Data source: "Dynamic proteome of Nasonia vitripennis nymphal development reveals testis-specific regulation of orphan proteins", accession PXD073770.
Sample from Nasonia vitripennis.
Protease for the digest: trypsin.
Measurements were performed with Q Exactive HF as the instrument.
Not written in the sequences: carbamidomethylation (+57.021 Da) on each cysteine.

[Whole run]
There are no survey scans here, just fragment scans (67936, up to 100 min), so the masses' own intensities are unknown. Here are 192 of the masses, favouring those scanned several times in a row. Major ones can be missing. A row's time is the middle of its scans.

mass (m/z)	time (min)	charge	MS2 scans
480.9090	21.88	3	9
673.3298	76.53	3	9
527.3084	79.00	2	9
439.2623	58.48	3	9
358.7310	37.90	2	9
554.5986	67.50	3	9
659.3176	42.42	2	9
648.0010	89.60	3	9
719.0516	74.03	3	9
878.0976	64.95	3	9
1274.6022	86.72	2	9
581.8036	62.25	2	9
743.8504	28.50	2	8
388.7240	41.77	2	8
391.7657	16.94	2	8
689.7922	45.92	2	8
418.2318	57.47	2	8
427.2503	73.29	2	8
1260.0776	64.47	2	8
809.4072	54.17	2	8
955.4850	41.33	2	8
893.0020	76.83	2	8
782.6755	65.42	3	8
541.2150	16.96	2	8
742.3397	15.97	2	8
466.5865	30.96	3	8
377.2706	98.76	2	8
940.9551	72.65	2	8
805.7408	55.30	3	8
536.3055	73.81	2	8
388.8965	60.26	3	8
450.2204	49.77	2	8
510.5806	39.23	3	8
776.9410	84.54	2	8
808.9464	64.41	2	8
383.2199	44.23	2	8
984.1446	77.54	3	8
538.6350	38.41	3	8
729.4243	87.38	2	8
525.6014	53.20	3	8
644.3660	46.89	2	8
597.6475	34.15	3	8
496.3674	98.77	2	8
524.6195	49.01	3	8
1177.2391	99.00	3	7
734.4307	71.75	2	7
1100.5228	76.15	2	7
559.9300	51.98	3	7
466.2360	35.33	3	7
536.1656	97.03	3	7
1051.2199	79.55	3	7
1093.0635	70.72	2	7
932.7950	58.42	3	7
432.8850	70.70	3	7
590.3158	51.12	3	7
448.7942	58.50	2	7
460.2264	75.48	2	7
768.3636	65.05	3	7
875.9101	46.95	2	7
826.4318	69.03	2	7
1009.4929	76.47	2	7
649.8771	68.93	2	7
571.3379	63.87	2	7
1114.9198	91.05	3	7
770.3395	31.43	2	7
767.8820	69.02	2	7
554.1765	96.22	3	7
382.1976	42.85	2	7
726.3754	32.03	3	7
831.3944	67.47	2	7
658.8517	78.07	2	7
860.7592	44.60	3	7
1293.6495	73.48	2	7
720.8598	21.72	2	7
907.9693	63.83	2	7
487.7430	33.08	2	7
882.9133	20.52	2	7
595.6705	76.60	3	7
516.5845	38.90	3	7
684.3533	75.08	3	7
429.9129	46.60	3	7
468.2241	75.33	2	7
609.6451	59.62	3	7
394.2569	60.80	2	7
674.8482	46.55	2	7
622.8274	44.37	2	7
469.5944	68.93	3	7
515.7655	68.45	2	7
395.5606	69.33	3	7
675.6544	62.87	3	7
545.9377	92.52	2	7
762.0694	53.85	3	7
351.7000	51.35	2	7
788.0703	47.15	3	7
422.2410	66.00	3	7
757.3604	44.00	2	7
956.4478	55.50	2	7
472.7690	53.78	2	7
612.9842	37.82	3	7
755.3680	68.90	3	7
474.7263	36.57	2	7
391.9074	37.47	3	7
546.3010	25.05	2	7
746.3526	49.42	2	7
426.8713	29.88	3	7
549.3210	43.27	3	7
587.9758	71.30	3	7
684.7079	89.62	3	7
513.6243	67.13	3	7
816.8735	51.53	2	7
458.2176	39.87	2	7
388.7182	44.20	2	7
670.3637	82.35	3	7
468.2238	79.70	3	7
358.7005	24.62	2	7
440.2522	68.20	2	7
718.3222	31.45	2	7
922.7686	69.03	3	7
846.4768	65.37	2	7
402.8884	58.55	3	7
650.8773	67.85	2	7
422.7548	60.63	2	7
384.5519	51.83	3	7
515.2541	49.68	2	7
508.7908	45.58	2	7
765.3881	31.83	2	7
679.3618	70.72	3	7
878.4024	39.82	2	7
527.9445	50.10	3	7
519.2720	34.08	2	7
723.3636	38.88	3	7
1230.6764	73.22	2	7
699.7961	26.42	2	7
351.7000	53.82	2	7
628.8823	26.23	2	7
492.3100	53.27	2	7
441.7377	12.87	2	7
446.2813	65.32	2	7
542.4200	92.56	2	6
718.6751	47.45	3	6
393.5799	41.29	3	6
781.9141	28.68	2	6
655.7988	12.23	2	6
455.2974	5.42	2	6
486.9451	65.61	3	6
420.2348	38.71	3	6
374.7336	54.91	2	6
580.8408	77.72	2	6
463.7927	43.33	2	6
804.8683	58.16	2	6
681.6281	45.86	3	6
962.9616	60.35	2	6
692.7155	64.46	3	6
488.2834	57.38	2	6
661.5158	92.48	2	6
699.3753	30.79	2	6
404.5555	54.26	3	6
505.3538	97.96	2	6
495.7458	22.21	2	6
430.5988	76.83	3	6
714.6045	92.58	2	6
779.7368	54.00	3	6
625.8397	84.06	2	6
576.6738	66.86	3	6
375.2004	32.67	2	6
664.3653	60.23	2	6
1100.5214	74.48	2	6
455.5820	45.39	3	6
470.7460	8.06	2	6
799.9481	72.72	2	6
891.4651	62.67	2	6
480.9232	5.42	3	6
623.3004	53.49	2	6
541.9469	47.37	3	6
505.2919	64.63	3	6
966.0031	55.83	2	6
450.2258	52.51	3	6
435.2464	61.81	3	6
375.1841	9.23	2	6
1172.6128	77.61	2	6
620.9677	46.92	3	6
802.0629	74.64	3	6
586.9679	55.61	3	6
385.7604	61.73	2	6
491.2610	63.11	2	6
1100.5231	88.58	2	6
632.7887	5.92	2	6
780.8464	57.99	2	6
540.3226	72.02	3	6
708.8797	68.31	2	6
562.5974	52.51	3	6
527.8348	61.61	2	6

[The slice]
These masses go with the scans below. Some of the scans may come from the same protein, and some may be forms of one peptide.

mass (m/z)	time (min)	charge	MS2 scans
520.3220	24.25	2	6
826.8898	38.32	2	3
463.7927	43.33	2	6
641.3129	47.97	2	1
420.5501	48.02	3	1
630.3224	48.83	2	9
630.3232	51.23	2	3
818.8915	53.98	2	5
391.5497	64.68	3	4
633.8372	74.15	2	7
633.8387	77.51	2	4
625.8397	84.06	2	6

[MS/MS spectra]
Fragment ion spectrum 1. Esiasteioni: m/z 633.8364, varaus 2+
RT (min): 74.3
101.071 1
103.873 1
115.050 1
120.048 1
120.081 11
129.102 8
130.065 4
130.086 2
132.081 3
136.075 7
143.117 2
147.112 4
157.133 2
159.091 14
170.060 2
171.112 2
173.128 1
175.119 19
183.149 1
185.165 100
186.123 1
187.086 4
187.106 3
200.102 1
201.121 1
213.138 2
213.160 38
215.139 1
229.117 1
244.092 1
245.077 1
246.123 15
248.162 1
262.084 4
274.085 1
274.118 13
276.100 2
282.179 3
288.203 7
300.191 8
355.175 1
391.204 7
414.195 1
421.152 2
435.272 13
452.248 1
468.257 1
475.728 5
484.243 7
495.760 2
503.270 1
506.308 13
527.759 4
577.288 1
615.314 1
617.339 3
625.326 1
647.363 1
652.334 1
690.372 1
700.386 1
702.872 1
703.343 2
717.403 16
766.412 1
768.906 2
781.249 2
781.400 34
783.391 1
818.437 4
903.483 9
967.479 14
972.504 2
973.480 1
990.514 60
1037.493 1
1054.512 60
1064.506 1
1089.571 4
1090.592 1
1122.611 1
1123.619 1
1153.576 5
Proposed sequence: IVSWM[+15.9949]QAFIR (firm)
Protein: Myosin heavy chain, muscle (A0A7M7QTN5)
Matched peaks:
| m/z | ion |
|---|---|
| 185.165 | a2 |
| 990.514 | y8-CH4SO |
| 1054.512 | y8 |
| 213.160 | b2 |
| 781.400 | y6 |
| 175.119 | y1 |
| 717.403 | y6-CH4SO |
| 246.123 | int. SW-CO |
| 159.091 | imm(W) |
| 967.479 | y7 |
| 435.272 | y3 |
| 506.308 | y4 |
| 274.118 | int. SW |
| 120.081 | imm(F) |
| 903.483 | y7-CH4SO |
| 300.191 | b3 |
| 484.243 | y7 2+ |
| 288.203 | y2 |
| 391.204 | y6 2+ |
| 475.728 | y7-NH3 2+ |
| 1153.576 | y9 |
| 527.759 | y8 2+ |
| 617.339 | y5-NH3 |
| 282.179 | b3-H2O |
| 187.106 | int. VS |
| 495.760 | y8-CH4SO 2+ |
| 276.100 | int. M[+15.9949]Q |
| 421.152 | int. SWM[+15.9949] |
| 577.288 | y9 2+ |
| 101.071 | imm(Q) |
| 625.326 | prec-NH3 2+ |
| 200.102 | int. QA |
| 468.257 | b4-H2O |
| 1037.493 | y8-NH3 |

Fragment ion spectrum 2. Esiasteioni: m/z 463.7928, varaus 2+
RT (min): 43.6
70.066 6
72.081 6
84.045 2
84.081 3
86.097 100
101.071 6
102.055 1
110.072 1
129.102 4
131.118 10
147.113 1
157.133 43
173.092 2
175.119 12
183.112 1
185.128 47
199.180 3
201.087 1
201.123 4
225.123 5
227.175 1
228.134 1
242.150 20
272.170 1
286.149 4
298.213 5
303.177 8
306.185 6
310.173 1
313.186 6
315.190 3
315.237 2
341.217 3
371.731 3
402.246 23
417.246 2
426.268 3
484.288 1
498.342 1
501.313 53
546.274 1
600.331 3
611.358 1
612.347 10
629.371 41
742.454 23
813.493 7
Proposed sequence: LALQVVQR (firm)
Protein: Myosin heavy chain, muscle (A0A7M7QTN5)
Matched peaks:
| m/z | ion |
|---|---|
| 86.097 | imm(L/I) |
| 501.313 | y4 |
| 185.128 | b2 |
| 157.133 | a2 |
| 629.371 | y5 |
| 402.246 | y3 |
| 742.454 | y6 |
| 242.150 | int. LQ |
| 175.119 | y1 |
| 612.347 | y5-NH3 |
| 303.177 | y2 |
| 813.493 | y7 |
| 72.081 | imm(V) |
| 101.071 | imm(Q) |
| 313.186 | int. ALQ |
| 298.213 | b3 |
| 286.149 | y2-NH3 |
| 315.190 | y5 2+ |
| 371.731 | y6 2+ |
| 426.268 | b4 |
| 341.217 | int. LQV |
| 84.045 | imm(Q-NH3) |
| 228.134 | int. QV |
| 484.288 | y4-NH3 |

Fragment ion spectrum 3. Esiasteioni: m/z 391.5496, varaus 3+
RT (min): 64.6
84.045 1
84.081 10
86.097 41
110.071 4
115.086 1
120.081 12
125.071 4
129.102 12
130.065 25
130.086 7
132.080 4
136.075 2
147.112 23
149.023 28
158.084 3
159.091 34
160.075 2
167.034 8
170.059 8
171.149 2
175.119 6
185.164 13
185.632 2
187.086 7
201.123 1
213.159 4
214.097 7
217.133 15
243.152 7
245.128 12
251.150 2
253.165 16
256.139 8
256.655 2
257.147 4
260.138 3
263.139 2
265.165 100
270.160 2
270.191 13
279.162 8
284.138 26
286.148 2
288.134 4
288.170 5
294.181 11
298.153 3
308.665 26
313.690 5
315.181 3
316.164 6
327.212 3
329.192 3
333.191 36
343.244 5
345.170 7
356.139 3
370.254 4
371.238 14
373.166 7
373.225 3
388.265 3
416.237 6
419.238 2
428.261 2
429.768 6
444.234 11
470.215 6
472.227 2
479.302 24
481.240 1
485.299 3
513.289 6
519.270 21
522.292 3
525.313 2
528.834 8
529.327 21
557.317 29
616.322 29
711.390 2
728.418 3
Proposed sequence: LRTWPWWK (firm)
Protein: Myosin heavy chain, muscle (A0A7M7QTN5)
Matched peaks:
| m/z | ion |
|---|---|
| 86.097 | imm(L/I) |
| 333.191 | y2 |
| 159.091 | imm(W) |
| 557.317 | b4 |
| 616.322 | y4 |
| 308.665 | y4 2+ |
| 147.112 | y1 |
| 519.270 | y3 |
| 253.165 | b2-NH3 |
| 371.238 | b3 |
| 270.191 | b2 |
| 129.102 | y1-H2O |
| 444.234 | int. RTW |
| 84.081 | imm(K-NH3) |
| 279.162 | b4 2+ |
| 130.086 | y1-NH3 |
| 316.164 | y2-NH3 |
| 470.215 | int. WPW |
| 343.244 | a3 |
| 260.138 | y3 2+ |
| 315.181 | y2-H2O |
| 270.160 | b4-H2O 2+ |

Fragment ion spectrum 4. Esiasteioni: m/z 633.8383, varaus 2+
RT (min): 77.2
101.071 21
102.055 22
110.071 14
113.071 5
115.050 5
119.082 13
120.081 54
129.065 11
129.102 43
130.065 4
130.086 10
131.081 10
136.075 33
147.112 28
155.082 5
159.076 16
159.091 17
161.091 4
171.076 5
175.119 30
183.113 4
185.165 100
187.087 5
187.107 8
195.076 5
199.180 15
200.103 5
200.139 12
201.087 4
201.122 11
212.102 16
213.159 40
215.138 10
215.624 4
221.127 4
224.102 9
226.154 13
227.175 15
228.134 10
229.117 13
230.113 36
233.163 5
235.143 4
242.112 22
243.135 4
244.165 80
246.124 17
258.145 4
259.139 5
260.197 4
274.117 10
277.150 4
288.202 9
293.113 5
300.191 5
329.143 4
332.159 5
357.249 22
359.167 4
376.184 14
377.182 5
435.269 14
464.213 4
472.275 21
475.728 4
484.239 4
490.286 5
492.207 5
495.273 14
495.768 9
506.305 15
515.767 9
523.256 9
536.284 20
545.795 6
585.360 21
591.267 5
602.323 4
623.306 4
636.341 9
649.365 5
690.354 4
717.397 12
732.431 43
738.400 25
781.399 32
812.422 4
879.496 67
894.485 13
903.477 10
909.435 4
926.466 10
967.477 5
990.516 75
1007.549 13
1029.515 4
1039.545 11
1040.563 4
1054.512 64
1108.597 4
Proposed sequence: ASTQFFLDLPK (good)
Protein: Methionine--tRNA ligase, cytoplasmic (100118578, A0A7M7LKN2)
Matched peaks:
| m/z | ion |
|---|---|
| 244.165 | y2 |
| 879.496 | y7 |
| 120.081 | imm(F) |
| 732.431 | y6 |
| 129.102 | y1-H2O |
| 147.112 | y1 |
| 357.249 | y3 |
| 242.112 | b3-H2O |
| 101.071 | imm(Q) |
| 472.275 | y4 |
| 585.360 | y5 |
| 536.284 | int. QFFL |
| 159.076 | b2 |
| 376.184 | int. FLD |
| 495.273 | y8-H2O 2+ |
| 1007.549 | y8 |
| 226.154 | y2-H2O |
| 131.081 | a2 |
| 130.086 | y1-NH3 |
| 523.256 | int. FFLD |
| 495.768 | y8-NH3 2+ |
| 545.795 | y9-H2O 2+ |
| 377.182 | int. TQF |
| 464.213 | int. STQF |
| 1108.597 | y9 |

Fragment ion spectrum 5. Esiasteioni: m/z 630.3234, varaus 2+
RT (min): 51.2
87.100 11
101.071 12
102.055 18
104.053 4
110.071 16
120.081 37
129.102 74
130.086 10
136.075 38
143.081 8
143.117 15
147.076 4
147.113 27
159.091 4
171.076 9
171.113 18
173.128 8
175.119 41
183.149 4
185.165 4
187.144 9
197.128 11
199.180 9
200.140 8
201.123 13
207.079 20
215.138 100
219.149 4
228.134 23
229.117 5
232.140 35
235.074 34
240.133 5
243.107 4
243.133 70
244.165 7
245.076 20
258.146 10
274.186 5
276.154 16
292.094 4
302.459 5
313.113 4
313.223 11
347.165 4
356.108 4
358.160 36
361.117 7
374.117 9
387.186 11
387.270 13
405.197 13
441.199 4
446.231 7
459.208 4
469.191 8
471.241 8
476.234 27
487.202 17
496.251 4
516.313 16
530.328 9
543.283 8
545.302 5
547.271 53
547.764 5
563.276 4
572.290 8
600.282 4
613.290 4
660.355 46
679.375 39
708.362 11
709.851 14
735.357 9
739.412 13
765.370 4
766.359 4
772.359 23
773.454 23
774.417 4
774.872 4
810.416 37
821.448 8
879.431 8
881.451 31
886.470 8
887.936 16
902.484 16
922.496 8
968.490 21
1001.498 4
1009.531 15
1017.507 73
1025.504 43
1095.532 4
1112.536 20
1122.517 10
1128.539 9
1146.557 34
Proposed sequence: IEDELIAAEEK (firm)
Protein: Myosin heavy chain, muscle (A0A7M7QTN5)
Matched peaks:
| m/z | ion |
|---|---|
| 215.138 | a2 |
| 129.102 | y1-H2O |
| 1017.507 | y9 |
| 243.133 | b2 |
| 547.271 | y5 |
| 660.355 | y6 |
| 358.160 | b3 |
| 1146.557 | y10 |
| 147.113 | y1 |
| 476.234 | y4 |
| 102.055 | imm(E) |
| 487.202 | b4 |
| 902.484 | y8 |
| 276.154 | y2 |
| 405.197 | y3 |
| 387.186 | y3-H2O |
| 258.146 | y2-H2O |
| 130.086 | y1-NH3 |
| 374.117 | int. EDE |
| 1128.539 | y10-H2O |
| 469.191 | b4-H2O |
| 572.290 | a5 |
| 471.241 | int. DELI |
| 600.282 | b5 |
| 356.108 | int. EDE-H2O |
| 459.208 | y4-NH3 |
Probably co-isolated: M[+15.9949]SGSAMYELVR (2+), giving y1 175.119, b2 235.074, y2 274.186, b3 292.094, y3 387.270, y4 516.313, y5 679.375, y6 810.416, y7 881.451, y8 968.490, y9 1025.504, y10 1112.536

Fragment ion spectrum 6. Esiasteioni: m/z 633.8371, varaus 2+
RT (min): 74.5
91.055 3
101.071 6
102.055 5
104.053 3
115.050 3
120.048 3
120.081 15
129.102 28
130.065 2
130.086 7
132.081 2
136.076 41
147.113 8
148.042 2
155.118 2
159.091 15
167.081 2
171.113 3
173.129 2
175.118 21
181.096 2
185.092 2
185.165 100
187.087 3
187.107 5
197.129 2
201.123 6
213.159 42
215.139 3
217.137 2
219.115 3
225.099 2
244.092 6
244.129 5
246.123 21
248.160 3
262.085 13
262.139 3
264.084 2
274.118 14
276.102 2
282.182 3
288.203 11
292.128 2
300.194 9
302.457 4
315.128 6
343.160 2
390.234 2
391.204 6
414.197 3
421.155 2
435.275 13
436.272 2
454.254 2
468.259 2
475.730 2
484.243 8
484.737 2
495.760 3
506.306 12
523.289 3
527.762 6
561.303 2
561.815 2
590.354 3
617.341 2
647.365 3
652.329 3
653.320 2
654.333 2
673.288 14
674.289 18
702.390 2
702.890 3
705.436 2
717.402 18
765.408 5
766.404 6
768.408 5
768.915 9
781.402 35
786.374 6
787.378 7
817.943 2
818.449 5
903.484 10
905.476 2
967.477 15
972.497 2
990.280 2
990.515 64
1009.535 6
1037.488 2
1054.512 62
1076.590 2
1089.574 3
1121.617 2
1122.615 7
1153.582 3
Same precursor as scan 1 and at about the same time. Shared peaks include that scan's y4, y6, y6 2+, y7, y7 2+, y8, y8 2+ and y9.
Proposed sequence: IVSWM[+15.9949]QAFIR (firm)
Protein: Myosin heavy chain, muscle (A0A7M7QTN5)
Matched peaks:
| m/z | ion |
|---|---|
| 185.165 | a2 |
| 990.515 | y8-CH4SO |
| 1054.512 | y8 |
| 213.159 | b2 |
| 781.402 | y6 |
| 175.118 | y1 |
| 246.123 | int. SW-CO |
| 717.402 | y6-CH4SO |
| 120.081 | imm(F) |
| 159.091 | imm(W) |
| 967.477 | y7 |
| 274.118 | int. SW |
| 435.275 | y3 |
| 506.306 | y4 |
| 288.203 | y2 |
| 903.484 | y7-CH4SO |
| 300.194 | b3 |
| 484.243 | y7 2+ |
| 101.071 | imm(Q) |
| 391.204 | y6 2+ |
| 527.762 | y8 2+ |
| 187.107 | int. VS |
| 768.408 | b7-CH4SO |
| 1153.582 | y9 |
| 282.182 | b3-H2O |
| 495.760 | y8-CH4SO 2+ |
| 104.053 | imm(M) |
| 421.155 | int. SWM[+15.9949] |
| 475.730 | y7-NH3 2+ |
| 617.341 | y5-NH3 |
| 276.102 | int. M[+15.9949]Q |
| 1037.488 | y8-NH3 |
| 468.259 | b4-H2O |
Probably co-isolated: GGM[+15.9949]VDQAVLDKLEAGFTK (3+), giving b2 115.050, y1 147.113, y2 248.160, b3 262.085, y5 523.289, y6 652.329, y7 765.408, y10 1121.617

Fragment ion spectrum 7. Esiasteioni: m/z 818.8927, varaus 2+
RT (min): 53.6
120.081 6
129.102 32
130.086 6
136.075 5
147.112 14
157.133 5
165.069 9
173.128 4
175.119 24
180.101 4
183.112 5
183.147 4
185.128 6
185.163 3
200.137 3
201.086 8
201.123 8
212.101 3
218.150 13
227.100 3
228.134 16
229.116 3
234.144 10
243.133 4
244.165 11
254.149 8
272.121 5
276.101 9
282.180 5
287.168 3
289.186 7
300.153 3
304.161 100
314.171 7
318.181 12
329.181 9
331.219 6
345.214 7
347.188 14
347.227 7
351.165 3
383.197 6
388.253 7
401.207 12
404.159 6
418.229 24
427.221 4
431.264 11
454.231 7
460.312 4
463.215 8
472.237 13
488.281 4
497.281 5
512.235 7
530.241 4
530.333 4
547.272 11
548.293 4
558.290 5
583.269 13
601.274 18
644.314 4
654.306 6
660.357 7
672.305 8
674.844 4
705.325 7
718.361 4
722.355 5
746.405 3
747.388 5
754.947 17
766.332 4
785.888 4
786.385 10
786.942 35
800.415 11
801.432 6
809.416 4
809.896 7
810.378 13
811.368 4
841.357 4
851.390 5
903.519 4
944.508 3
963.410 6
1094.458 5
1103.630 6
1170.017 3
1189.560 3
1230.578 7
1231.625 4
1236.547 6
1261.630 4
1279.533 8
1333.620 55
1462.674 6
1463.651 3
Proposed sequence: AGVLGQMEEFRDER (good)
Protein: Myosin heavy chain, muscle (A0A7M7QTN5)
Matched peaks:
| m/z | ion |
|---|---|
| 304.161 | y2 |
| 1333.620 | b12 |
| 175.119 | y1 |
| 228.134 | b3 |
| 810.378 | prec-NH3 2+ |
| 786.385 | b8 |
| 1279.533 | y10-NH3 |
| 705.325 | y11 2+ |
| 809.896 | prec-H2O 2+ |
| 120.081 | imm(F) |
| 1462.674 | b13 |
| 963.410 | y7-NH3 |
| 1094.458 | y8-NH3 |
| 722.355 | y5 |
| 851.390 | y6 |
| 200.137 | a3 |

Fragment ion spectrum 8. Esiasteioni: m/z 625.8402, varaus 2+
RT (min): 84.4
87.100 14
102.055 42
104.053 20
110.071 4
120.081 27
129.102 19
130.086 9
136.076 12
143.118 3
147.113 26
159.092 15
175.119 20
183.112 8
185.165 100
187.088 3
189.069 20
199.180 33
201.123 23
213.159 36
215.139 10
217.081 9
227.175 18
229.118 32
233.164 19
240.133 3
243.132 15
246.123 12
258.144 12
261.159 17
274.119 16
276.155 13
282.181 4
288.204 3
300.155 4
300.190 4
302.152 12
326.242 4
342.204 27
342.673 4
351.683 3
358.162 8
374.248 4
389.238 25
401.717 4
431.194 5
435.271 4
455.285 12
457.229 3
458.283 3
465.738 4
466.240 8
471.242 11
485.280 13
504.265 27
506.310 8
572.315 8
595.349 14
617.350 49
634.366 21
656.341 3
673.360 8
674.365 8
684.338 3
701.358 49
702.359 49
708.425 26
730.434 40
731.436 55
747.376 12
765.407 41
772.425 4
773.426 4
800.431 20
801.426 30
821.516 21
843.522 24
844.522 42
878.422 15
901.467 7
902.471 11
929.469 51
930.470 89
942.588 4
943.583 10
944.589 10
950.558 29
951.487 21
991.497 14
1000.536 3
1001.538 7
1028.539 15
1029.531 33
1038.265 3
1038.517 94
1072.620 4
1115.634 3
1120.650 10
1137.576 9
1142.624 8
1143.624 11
Compared with scan 1, the neutral mass is about 15.99 Da lighter. Shared peaks include scan 1's b2, b3, y1, y2, y3 and y4. Moved by the same mass: scan 1's y6 to 765.407, y7 to 951.487, y8 to 1038.517, y9 to 1137.576.
Proposed sequence: IVSWMQAFIR (firm)
Protein: Myosin heavy chain, muscle (A0A7M7QTN5)
Matched peaks:
| m/z | ion |
|---|---|
| 185.165 | a2 |
| 1038.517 | y8 |
| 765.407 | y6 |
| 213.159 | b2 |
| 120.081 | imm(F) |
| 951.487 | y7 |
| 634.366 | y5 |
| 104.053 | imm(M) |
| 175.119 | y1 |
| 159.092 | imm(W) |
| 1137.576 | y9 |
| 506.310 | y4 |
| 300.190 | b3 |
| 282.181 | b3-H2O |
| 435.271 | y3 |
| 288.204 | y2 |
Probably co-isolated: SRLQSEVEVLIIDLEK (3+), giving y1 147.113, y2 276.155, y3 389.238, b4 485.280, y4 504.265, b5 572.315, y5 617.350, b6 701.358, y6 730.434, y7 843.522, b8 929.469, y8 942.588, b9 1028.539

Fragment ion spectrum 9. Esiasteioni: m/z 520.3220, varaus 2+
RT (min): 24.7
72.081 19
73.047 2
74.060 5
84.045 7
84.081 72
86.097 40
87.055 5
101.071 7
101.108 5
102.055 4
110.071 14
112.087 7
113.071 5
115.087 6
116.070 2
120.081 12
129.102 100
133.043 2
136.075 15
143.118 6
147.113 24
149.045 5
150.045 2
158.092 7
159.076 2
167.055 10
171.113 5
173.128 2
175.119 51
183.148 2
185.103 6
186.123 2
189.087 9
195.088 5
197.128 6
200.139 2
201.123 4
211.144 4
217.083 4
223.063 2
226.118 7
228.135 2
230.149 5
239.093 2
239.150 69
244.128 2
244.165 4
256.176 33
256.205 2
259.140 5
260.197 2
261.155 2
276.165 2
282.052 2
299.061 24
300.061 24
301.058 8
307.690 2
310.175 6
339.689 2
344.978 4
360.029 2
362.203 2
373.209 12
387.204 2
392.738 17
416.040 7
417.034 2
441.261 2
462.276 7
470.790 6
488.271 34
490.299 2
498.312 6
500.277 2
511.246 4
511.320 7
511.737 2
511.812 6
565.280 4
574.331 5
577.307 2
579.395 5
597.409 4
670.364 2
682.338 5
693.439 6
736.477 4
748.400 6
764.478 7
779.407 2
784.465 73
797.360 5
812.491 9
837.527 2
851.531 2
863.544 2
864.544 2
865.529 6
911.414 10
Proposed sequence: VRPLLNATR (firm)
Protein: Myosin heavy chain, muscle (A0A7M7QTN5)
Matched peaks:
| m/z | ion |
|---|---|
| 784.465 | y7 |
| 239.150 | b2-NH3 |
| 175.119 | y1 |
| 86.097 | imm(L/I) |
| 256.176 | b2 |
| 72.081 | imm(V) |
| 392.738 | y7 2+ |
| 112.087 | imm(R-NH3) |
| 764.478 | b7 |
| 462.276 | y8-NH3 2+ |
| 158.092 | y1-NH3 |
| 511.320 | prec-H2O 2+ |
| 511.812 | prec-NH3 2+ |
| 693.439 | b6 |
| 470.790 | y8 2+ |
| 865.529 | b8 |
| 574.331 | y5 |
| 87.055 | imm(N) |
| 259.140 | y2-NH3 |
| 74.060 | imm(T) |
| 579.395 | b5 |
| 736.477 | a7 |
| 276.165 | y2 |
| 837.527 | a8 |

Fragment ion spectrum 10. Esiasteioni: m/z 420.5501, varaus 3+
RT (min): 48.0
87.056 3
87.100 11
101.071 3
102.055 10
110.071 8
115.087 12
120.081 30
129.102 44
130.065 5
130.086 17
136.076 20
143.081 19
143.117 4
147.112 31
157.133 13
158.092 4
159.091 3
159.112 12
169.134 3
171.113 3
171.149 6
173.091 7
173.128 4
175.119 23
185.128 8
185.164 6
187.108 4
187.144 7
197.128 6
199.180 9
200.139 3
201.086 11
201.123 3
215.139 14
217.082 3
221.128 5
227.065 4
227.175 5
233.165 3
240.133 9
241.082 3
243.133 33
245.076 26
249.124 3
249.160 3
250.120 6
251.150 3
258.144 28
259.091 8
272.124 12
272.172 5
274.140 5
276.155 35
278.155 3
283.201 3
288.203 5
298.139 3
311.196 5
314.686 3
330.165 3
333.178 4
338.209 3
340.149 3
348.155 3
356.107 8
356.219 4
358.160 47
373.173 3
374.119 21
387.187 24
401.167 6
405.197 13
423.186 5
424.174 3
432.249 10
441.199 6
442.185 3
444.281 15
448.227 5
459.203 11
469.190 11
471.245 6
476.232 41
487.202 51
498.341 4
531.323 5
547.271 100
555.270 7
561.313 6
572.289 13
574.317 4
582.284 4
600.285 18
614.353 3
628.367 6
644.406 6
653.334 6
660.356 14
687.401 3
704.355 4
The same neutral mass as scan 5, at another charge, but 3 min earlier. Recurring here: scan 5's b4, b5, y1, y2, y3, y4, y5 and y6.
Proposed sequence: IEDELIAAEEK (firm)
Protein: Myosin heavy chain, muscle (A0A7M7QTN5)
Matched peaks:
| m/z | ion |
|---|---|
| 547.271 | y5 |
| 487.202 | b4 |
| 358.160 | b3 |
| 129.102 | y1-H2O |
| 476.232 | y4 |
| 276.155 | y2 |
| 243.133 | b2 |
| 147.112 | y1 |
| 258.144 | y2-H2O |
| 245.076 | int. ED |
| 387.187 | y3-H2O |
| 374.119 | int. EDE |
| 143.081 | int. AA |
| 600.285 | b5 |
| 130.086 | y1-NH3 |
| 215.139 | a2 |
| 660.356 | y6 |
| 405.197 | y3 |
| 157.133 | int. IA-CO |
| 572.289 | a5 |
| 272.124 | int. AAE |
| 115.087 | int. AA-CO |
| 201.086 | int. AE |
| 469.190 | b4-H2O |
| 459.203 | y4-NH3 |
| 102.055 | imm(E) |
| 199.180 | int. LI-CO |
| 259.091 | int. EE |
| 185.128 | int. IA |
| 356.107 | int. EDE-H2O |
| 173.091 | int. AE-CO |
| 471.245 | int. DELI |
| 401.167 | int. AAEE |
| 227.175 | int. LI |
| 274.140 | y5 2+ |
| 227.065 | int. ED-H2O |
| 356.219 | int. ELI |
| 217.082 | int. ED-CO |
| 241.082 | int. EE-H2O |
| 340.149 | b3-H2O |
| 330.165 | a3 |
| 338.209 | int. ELI-H2O |

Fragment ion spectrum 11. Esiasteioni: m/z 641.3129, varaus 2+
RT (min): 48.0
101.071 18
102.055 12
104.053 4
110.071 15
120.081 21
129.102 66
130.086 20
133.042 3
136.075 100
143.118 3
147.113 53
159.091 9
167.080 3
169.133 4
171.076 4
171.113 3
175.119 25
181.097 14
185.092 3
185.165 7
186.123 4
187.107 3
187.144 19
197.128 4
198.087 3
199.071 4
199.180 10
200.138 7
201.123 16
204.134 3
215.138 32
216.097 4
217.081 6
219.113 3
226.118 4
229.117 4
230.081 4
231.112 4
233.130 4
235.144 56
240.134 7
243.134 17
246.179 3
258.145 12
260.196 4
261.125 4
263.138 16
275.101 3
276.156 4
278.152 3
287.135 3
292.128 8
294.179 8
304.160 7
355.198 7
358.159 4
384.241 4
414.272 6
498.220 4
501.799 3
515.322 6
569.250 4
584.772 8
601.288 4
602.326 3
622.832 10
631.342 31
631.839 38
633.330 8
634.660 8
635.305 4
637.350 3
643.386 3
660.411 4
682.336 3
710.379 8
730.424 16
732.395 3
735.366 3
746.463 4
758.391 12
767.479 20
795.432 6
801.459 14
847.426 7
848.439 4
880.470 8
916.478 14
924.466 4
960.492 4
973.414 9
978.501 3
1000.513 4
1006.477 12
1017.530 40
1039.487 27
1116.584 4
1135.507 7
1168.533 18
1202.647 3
Relative to scan 5, this peptide measures about 21.98 Da heavier. Shared peaks include scan 5's b2, b3, y1 and y2. Moved by the same mass: that scan's y4 to 498.220, y5 to 569.250, y6 to 682.336, y8 to 924.466, y9 to 1039.487.
Proposed sequence: IEDELIAAEEK with a sodium ion in place of a proton (+21.982 Da) (unlocalised) (good)
Protein: Myosin heavy chain, muscle (A0A7M7QTN5)
Matched peaks:
| m/z | ion |
|---|---|
| 129.102 | y1-H2O |
| 147.113 | y1 |
| 215.138 | a2 |
| 1039.487 | y9 |
| 130.086 | y1-NH3 |
| 1168.533 | y10 |
| 243.134 | b2 |
| 258.145 | y2-H2O |
| 1006.477 | b9 |
| 102.055 | imm(E) |
| 584.772 | y10 2+ |
| 1135.507 | b10 |
| 795.432 | y7 |
| 358.159 | b3 |
| 276.156 | y2 |
| 569.250 | y5 |
| 924.466 | y8 |
| 498.220 | y4 |
| 682.336 | y6 |

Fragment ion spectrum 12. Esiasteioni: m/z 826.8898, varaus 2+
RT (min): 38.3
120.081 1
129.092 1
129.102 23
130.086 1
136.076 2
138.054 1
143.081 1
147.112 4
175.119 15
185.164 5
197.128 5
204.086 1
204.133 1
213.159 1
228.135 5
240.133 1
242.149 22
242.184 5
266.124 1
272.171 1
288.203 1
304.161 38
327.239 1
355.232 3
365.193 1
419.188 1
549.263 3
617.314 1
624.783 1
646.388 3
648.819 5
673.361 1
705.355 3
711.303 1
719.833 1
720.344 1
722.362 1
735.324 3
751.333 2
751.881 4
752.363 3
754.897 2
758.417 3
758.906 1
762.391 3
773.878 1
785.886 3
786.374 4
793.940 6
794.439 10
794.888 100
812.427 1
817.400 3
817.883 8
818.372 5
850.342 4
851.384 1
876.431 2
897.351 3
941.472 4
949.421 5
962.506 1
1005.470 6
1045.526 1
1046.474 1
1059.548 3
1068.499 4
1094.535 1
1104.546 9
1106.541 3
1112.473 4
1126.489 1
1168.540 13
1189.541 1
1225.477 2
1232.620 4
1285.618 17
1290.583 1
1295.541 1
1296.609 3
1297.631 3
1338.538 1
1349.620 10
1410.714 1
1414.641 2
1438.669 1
Relative to scan 7, the neutral mass is about 15.99 Da heavier. Shared peaks include that scan's b3, y1, y2, y5 and y6. Moved by the same mass: that scan's b12 to 1349.620.
Proposed sequence: AGVLGQM[+15.9949]EEFRDER (good)
Protein: Myosin heavy chain, muscle (A0A7M7QTN5)
Matched peaks:
| m/z | ion |
|---|---|
| 794.888 | prec-CH4SO 2+ |
| 304.161 | y2 |
| 1285.618 | b12-CH4SO |
| 175.119 | y1 |
| 1349.620 | b12 |
| 817.883 | prec-H2O 2+ |
| 818.372 | prec-NH3 2+ |
| 228.135 | b3 |
| 120.081 | imm(F) |
| 1295.541 | y10-NH3 |
| 851.384 | y6 |
| 419.188 | y3 |
| 722.362 | y5 |

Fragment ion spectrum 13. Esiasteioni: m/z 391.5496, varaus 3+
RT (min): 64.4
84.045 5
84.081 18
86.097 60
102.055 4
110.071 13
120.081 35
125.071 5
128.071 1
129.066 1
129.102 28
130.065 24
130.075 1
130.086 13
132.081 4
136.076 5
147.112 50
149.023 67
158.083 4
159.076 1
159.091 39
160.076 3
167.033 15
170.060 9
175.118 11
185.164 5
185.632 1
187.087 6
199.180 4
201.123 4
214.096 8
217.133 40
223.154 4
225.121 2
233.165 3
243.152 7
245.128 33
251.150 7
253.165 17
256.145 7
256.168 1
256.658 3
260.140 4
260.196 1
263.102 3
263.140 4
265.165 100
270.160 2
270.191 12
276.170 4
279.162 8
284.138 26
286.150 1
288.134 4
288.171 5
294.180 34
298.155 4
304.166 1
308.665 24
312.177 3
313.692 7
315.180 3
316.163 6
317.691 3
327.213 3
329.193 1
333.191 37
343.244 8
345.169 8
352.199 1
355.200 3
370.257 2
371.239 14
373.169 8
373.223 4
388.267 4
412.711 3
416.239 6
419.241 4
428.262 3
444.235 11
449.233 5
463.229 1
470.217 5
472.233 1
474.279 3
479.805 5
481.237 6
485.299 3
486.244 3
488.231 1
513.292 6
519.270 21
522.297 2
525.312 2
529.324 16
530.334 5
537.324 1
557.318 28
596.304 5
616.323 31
Same precursor as scan 3 and at about the same time. Recurring here: scan 3's b4, b4 2+, y1, y2, y3, y3 2+, y4 and y4 2+.
Proposed sequence: LRTWPWWK (firm)
Protein: Myosin heavy chain, muscle (A0A7M7QTN5)
Matched peaks:
| m/z | ion |
|---|---|
| 86.097 | imm(L/I) |
| 147.112 | y1 |
| 159.091 | imm(W) |
| 333.191 | y2 |
| 616.323 | y4 |
| 129.102 | y1-H2O |
| 557.318 | b4 |
| 308.665 | y4 2+ |
| 519.270 | y3 |
| 84.081 | imm(K-NH3) |
| 253.165 | b2-NH3 |
| 529.324 | a4 |
| 371.239 | b3 |
| 130.086 | y1-NH3 |
| 270.191 | b2 |
| 444.235 | int. RTW |
| 343.244 | a3 |
| 279.162 | b4 2+ |
| 316.163 | y2-NH3 |
| 470.217 | int. WPW |
| 260.140 | y3 2+ |
| 315.180 | y2-H2O |
| 270.160 | b4-H2O 2+ |

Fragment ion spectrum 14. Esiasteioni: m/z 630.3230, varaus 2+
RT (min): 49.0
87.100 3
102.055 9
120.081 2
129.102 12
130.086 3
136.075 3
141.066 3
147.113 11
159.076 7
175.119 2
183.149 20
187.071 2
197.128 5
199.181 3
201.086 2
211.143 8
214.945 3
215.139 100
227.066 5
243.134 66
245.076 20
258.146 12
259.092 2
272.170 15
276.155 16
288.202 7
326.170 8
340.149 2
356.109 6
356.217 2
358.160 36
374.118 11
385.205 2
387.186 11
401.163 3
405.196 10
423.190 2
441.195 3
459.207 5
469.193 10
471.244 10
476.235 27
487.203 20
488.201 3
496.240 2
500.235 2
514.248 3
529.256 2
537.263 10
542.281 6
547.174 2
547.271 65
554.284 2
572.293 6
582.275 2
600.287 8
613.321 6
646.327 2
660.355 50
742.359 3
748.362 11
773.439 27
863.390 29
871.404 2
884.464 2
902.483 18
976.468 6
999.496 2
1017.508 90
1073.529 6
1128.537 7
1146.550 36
Same precursor as scan 5, but 2 min earlier. The peaks in common include that scan's y2, y3, y4, y5, y6, y8, y9 and y10.
Proposed sequence: IEDELIAAEEK (firm)
Protein: Myosin heavy chain, muscle (A0A7M7QTN5)
Matched peaks:
| m/z | ion |
|---|---|
| 215.139 | a2 |
| 1017.508 | y9 |
| 243.134 | b2 |
| 547.271 | y5 |
| 660.355 | y6 |
| 358.160 | b3 |
| 1146.550 | y10 |
| 476.235 | y4 |
| 773.439 | y7 |
| 487.203 | b4 |
| 245.076 | int. ED |
| 902.483 | y8 |
| 276.155 | y2 |
| 129.102 | y1-H2O |
| 258.146 | y2-H2O |
| 374.118 | int. EDE |
| 147.113 | y1 |
| 387.186 | y3-H2O |
| 405.196 | y3 |
| 469.193 | b4-H2O |
| 471.244 | int. DELI |
| 102.055 | imm(E) |
| 600.287 | b5 |
| 1128.537 | y10-H2O |
| 572.293 | a5 |
| 356.109 | int. EDE-H2O |
| 227.066 | int. ED-H2O |
| 459.207 | y4-NH3 |
| 130.086 | y1-NH3 |
| 385.205 | int. IAAE |
| 582.275 | b5-H2O |
| 340.149 | b3-H2O |
| 529.256 | y5-H2O |
| 259.092 | int. EE |
| 884.464 | y8-H2O |
| 999.496 | y9-H2O |
| 356.217 | int. ELI |
| 201.086 | int. AE |

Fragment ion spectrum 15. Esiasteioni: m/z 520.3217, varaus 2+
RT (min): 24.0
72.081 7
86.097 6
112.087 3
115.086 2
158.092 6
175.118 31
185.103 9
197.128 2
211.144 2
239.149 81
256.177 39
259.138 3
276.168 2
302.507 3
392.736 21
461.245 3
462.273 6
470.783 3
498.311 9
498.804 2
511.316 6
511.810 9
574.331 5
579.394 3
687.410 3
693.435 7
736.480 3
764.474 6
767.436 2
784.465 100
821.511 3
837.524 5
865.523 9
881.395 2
The same precursor as scan 9. The peaks in common include scan 9's b7, b8, y1, y2, y5, y7, y7 2+ and y8 2+.
Proposed sequence: VRPLLNATR (firm)
Protein: Myosin heavy chain, muscle (A0A7M7QTN5)
Matched peaks:
| m/z | ion |
|---|---|
| 784.465 | y7 |
| 239.149 | b2-NH3 |
| 256.177 | b2 |
| 175.118 | y1 |
| 392.736 | y7 2+ |
| 511.810 | prec-NH3 2+ |
| 865.523 | b8 |
| 72.081 | imm(V) |
| 693.435 | b6 |
| 86.097 | imm(L/I) |
| 764.474 | b7 |
| 462.273 | y8-NH3 2+ |
| 511.316 | prec-H2O 2+ |
| 158.092 | y1-NH3 |
| 574.331 | y5 |
| 837.524 | a8 |
| 112.087 | imm(R-NH3) |
| 259.138 | y2-NH3 |
| 579.394 | b5 |
| 461.245 | y4 |
| 736.480 | a7 |
| 470.783 | y8 2+ |
| 687.410 | y6 |
| 276.168 | y2 |
| 767.436 | y7-NH3 |
| 211.144 | int. PL |

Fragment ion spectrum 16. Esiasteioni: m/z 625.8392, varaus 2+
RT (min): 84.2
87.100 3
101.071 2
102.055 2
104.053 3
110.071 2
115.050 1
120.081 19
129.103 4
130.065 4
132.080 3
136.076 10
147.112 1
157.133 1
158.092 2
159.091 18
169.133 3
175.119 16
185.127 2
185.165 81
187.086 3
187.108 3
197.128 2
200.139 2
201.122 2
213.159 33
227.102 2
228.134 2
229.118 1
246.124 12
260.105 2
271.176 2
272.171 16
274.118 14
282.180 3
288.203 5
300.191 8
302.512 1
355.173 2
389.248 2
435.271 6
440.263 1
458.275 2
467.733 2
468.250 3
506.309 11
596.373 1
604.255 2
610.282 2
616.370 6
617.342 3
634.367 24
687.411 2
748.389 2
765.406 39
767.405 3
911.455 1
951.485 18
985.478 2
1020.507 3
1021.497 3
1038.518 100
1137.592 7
Same precursor as scan 8 and at about the same time. Recurring here: scan 8's y2, y3, y4, y5, y6, y7, y8 and y9.
Proposed sequence: IVSWMQAFIR (firm)
Protein: Myosin heavy chain, muscle (A0A7M7QTN5)
Matched peaks:
| m/z | ion |
|---|---|
| 1038.518 | y8 |
| 185.165 | a2 |
| 765.406 | y6 |
| 213.159 | b2 |
| 634.367 | y5 |
| 120.081 | imm(F) |
| 159.091 | imm(W) |
| 951.485 | y7 |
| 175.119 | y1 |
| 274.118 | int. SW |
| 246.124 | int. SW-CO |
| 506.309 | y4 |
| 300.191 | b3 |
| 1137.592 | y9 |
| 435.271 | y3 |
| 288.203 | y2 |
| 617.342 | y5-NH3 |
| 282.180 | b3-H2O |
| 187.108 | int. VS |
| 104.053 | imm(M) |
| 1021.497 | y8-NH3 |
| 1020.507 | y8-H2O |
| 467.733 | y7-NH3 2+ |
| 101.071 | imm(Q) |
| 260.105 | int. MQ |
| 158.092 | y1-NH3 |
| 271.176 | y2-NH3 |

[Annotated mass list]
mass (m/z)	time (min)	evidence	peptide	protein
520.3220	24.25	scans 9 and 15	VRPLLNATR	Myosin heavy chain, muscle (A0A7M7QTN5)
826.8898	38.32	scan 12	AGVLGQM[+15.9949]EEFRDER	Myosin heavy chain, muscle (A0A7M7QTN5)
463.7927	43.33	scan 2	LALQVVQR	Myosin heavy chain, muscle (A0A7M7QTN5)
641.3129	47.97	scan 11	IEDELIAAEEK + a sodium ion in place of a proton (+21.982 Da) (site open)	Myosin heavy chain, muscle (A0A7M7QTN5)
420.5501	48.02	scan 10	IEDELIAAEEK	Myosin heavy chain, muscle (A0A7M7QTN5)
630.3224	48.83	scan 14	IEDELIAAEEK	Myosin heavy chain, muscle (A0A7M7QTN5)
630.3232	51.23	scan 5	IEDELIAAEEK	Myosin heavy chain, muscle (A0A7M7QTN5)
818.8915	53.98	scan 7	AGVLGQMEEFRDER	Myosin heavy chain, muscle (A0A7M7QTN5)
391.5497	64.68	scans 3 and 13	LRTWPWWK	Myosin heavy chain, muscle (A0A7M7QTN5)
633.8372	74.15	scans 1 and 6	IVSWM[+15.9949]QAFIR	Myosin heavy chain, muscle (A0A7M7QTN5)
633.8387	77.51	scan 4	ASTQFFLDLPK	Methionine--tRNA ligase, cytoplasmic (A0A7M7LKN2)
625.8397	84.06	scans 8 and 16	IVSWMQAFIR	Myosin heavy chain, muscle (A0A7M7QTN5)

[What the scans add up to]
- Scans 1, 2, 3, 5, 6, 7, 8, 9, 10, 11, 12, 13, 14, 15 and 16: 6 peptides of Myosin heavy chain, muscle (A0A7M7QTN5). These scans cover residues 769-782, 786-795, 811-818, 826-833 and 838-857 of its 1965 residues.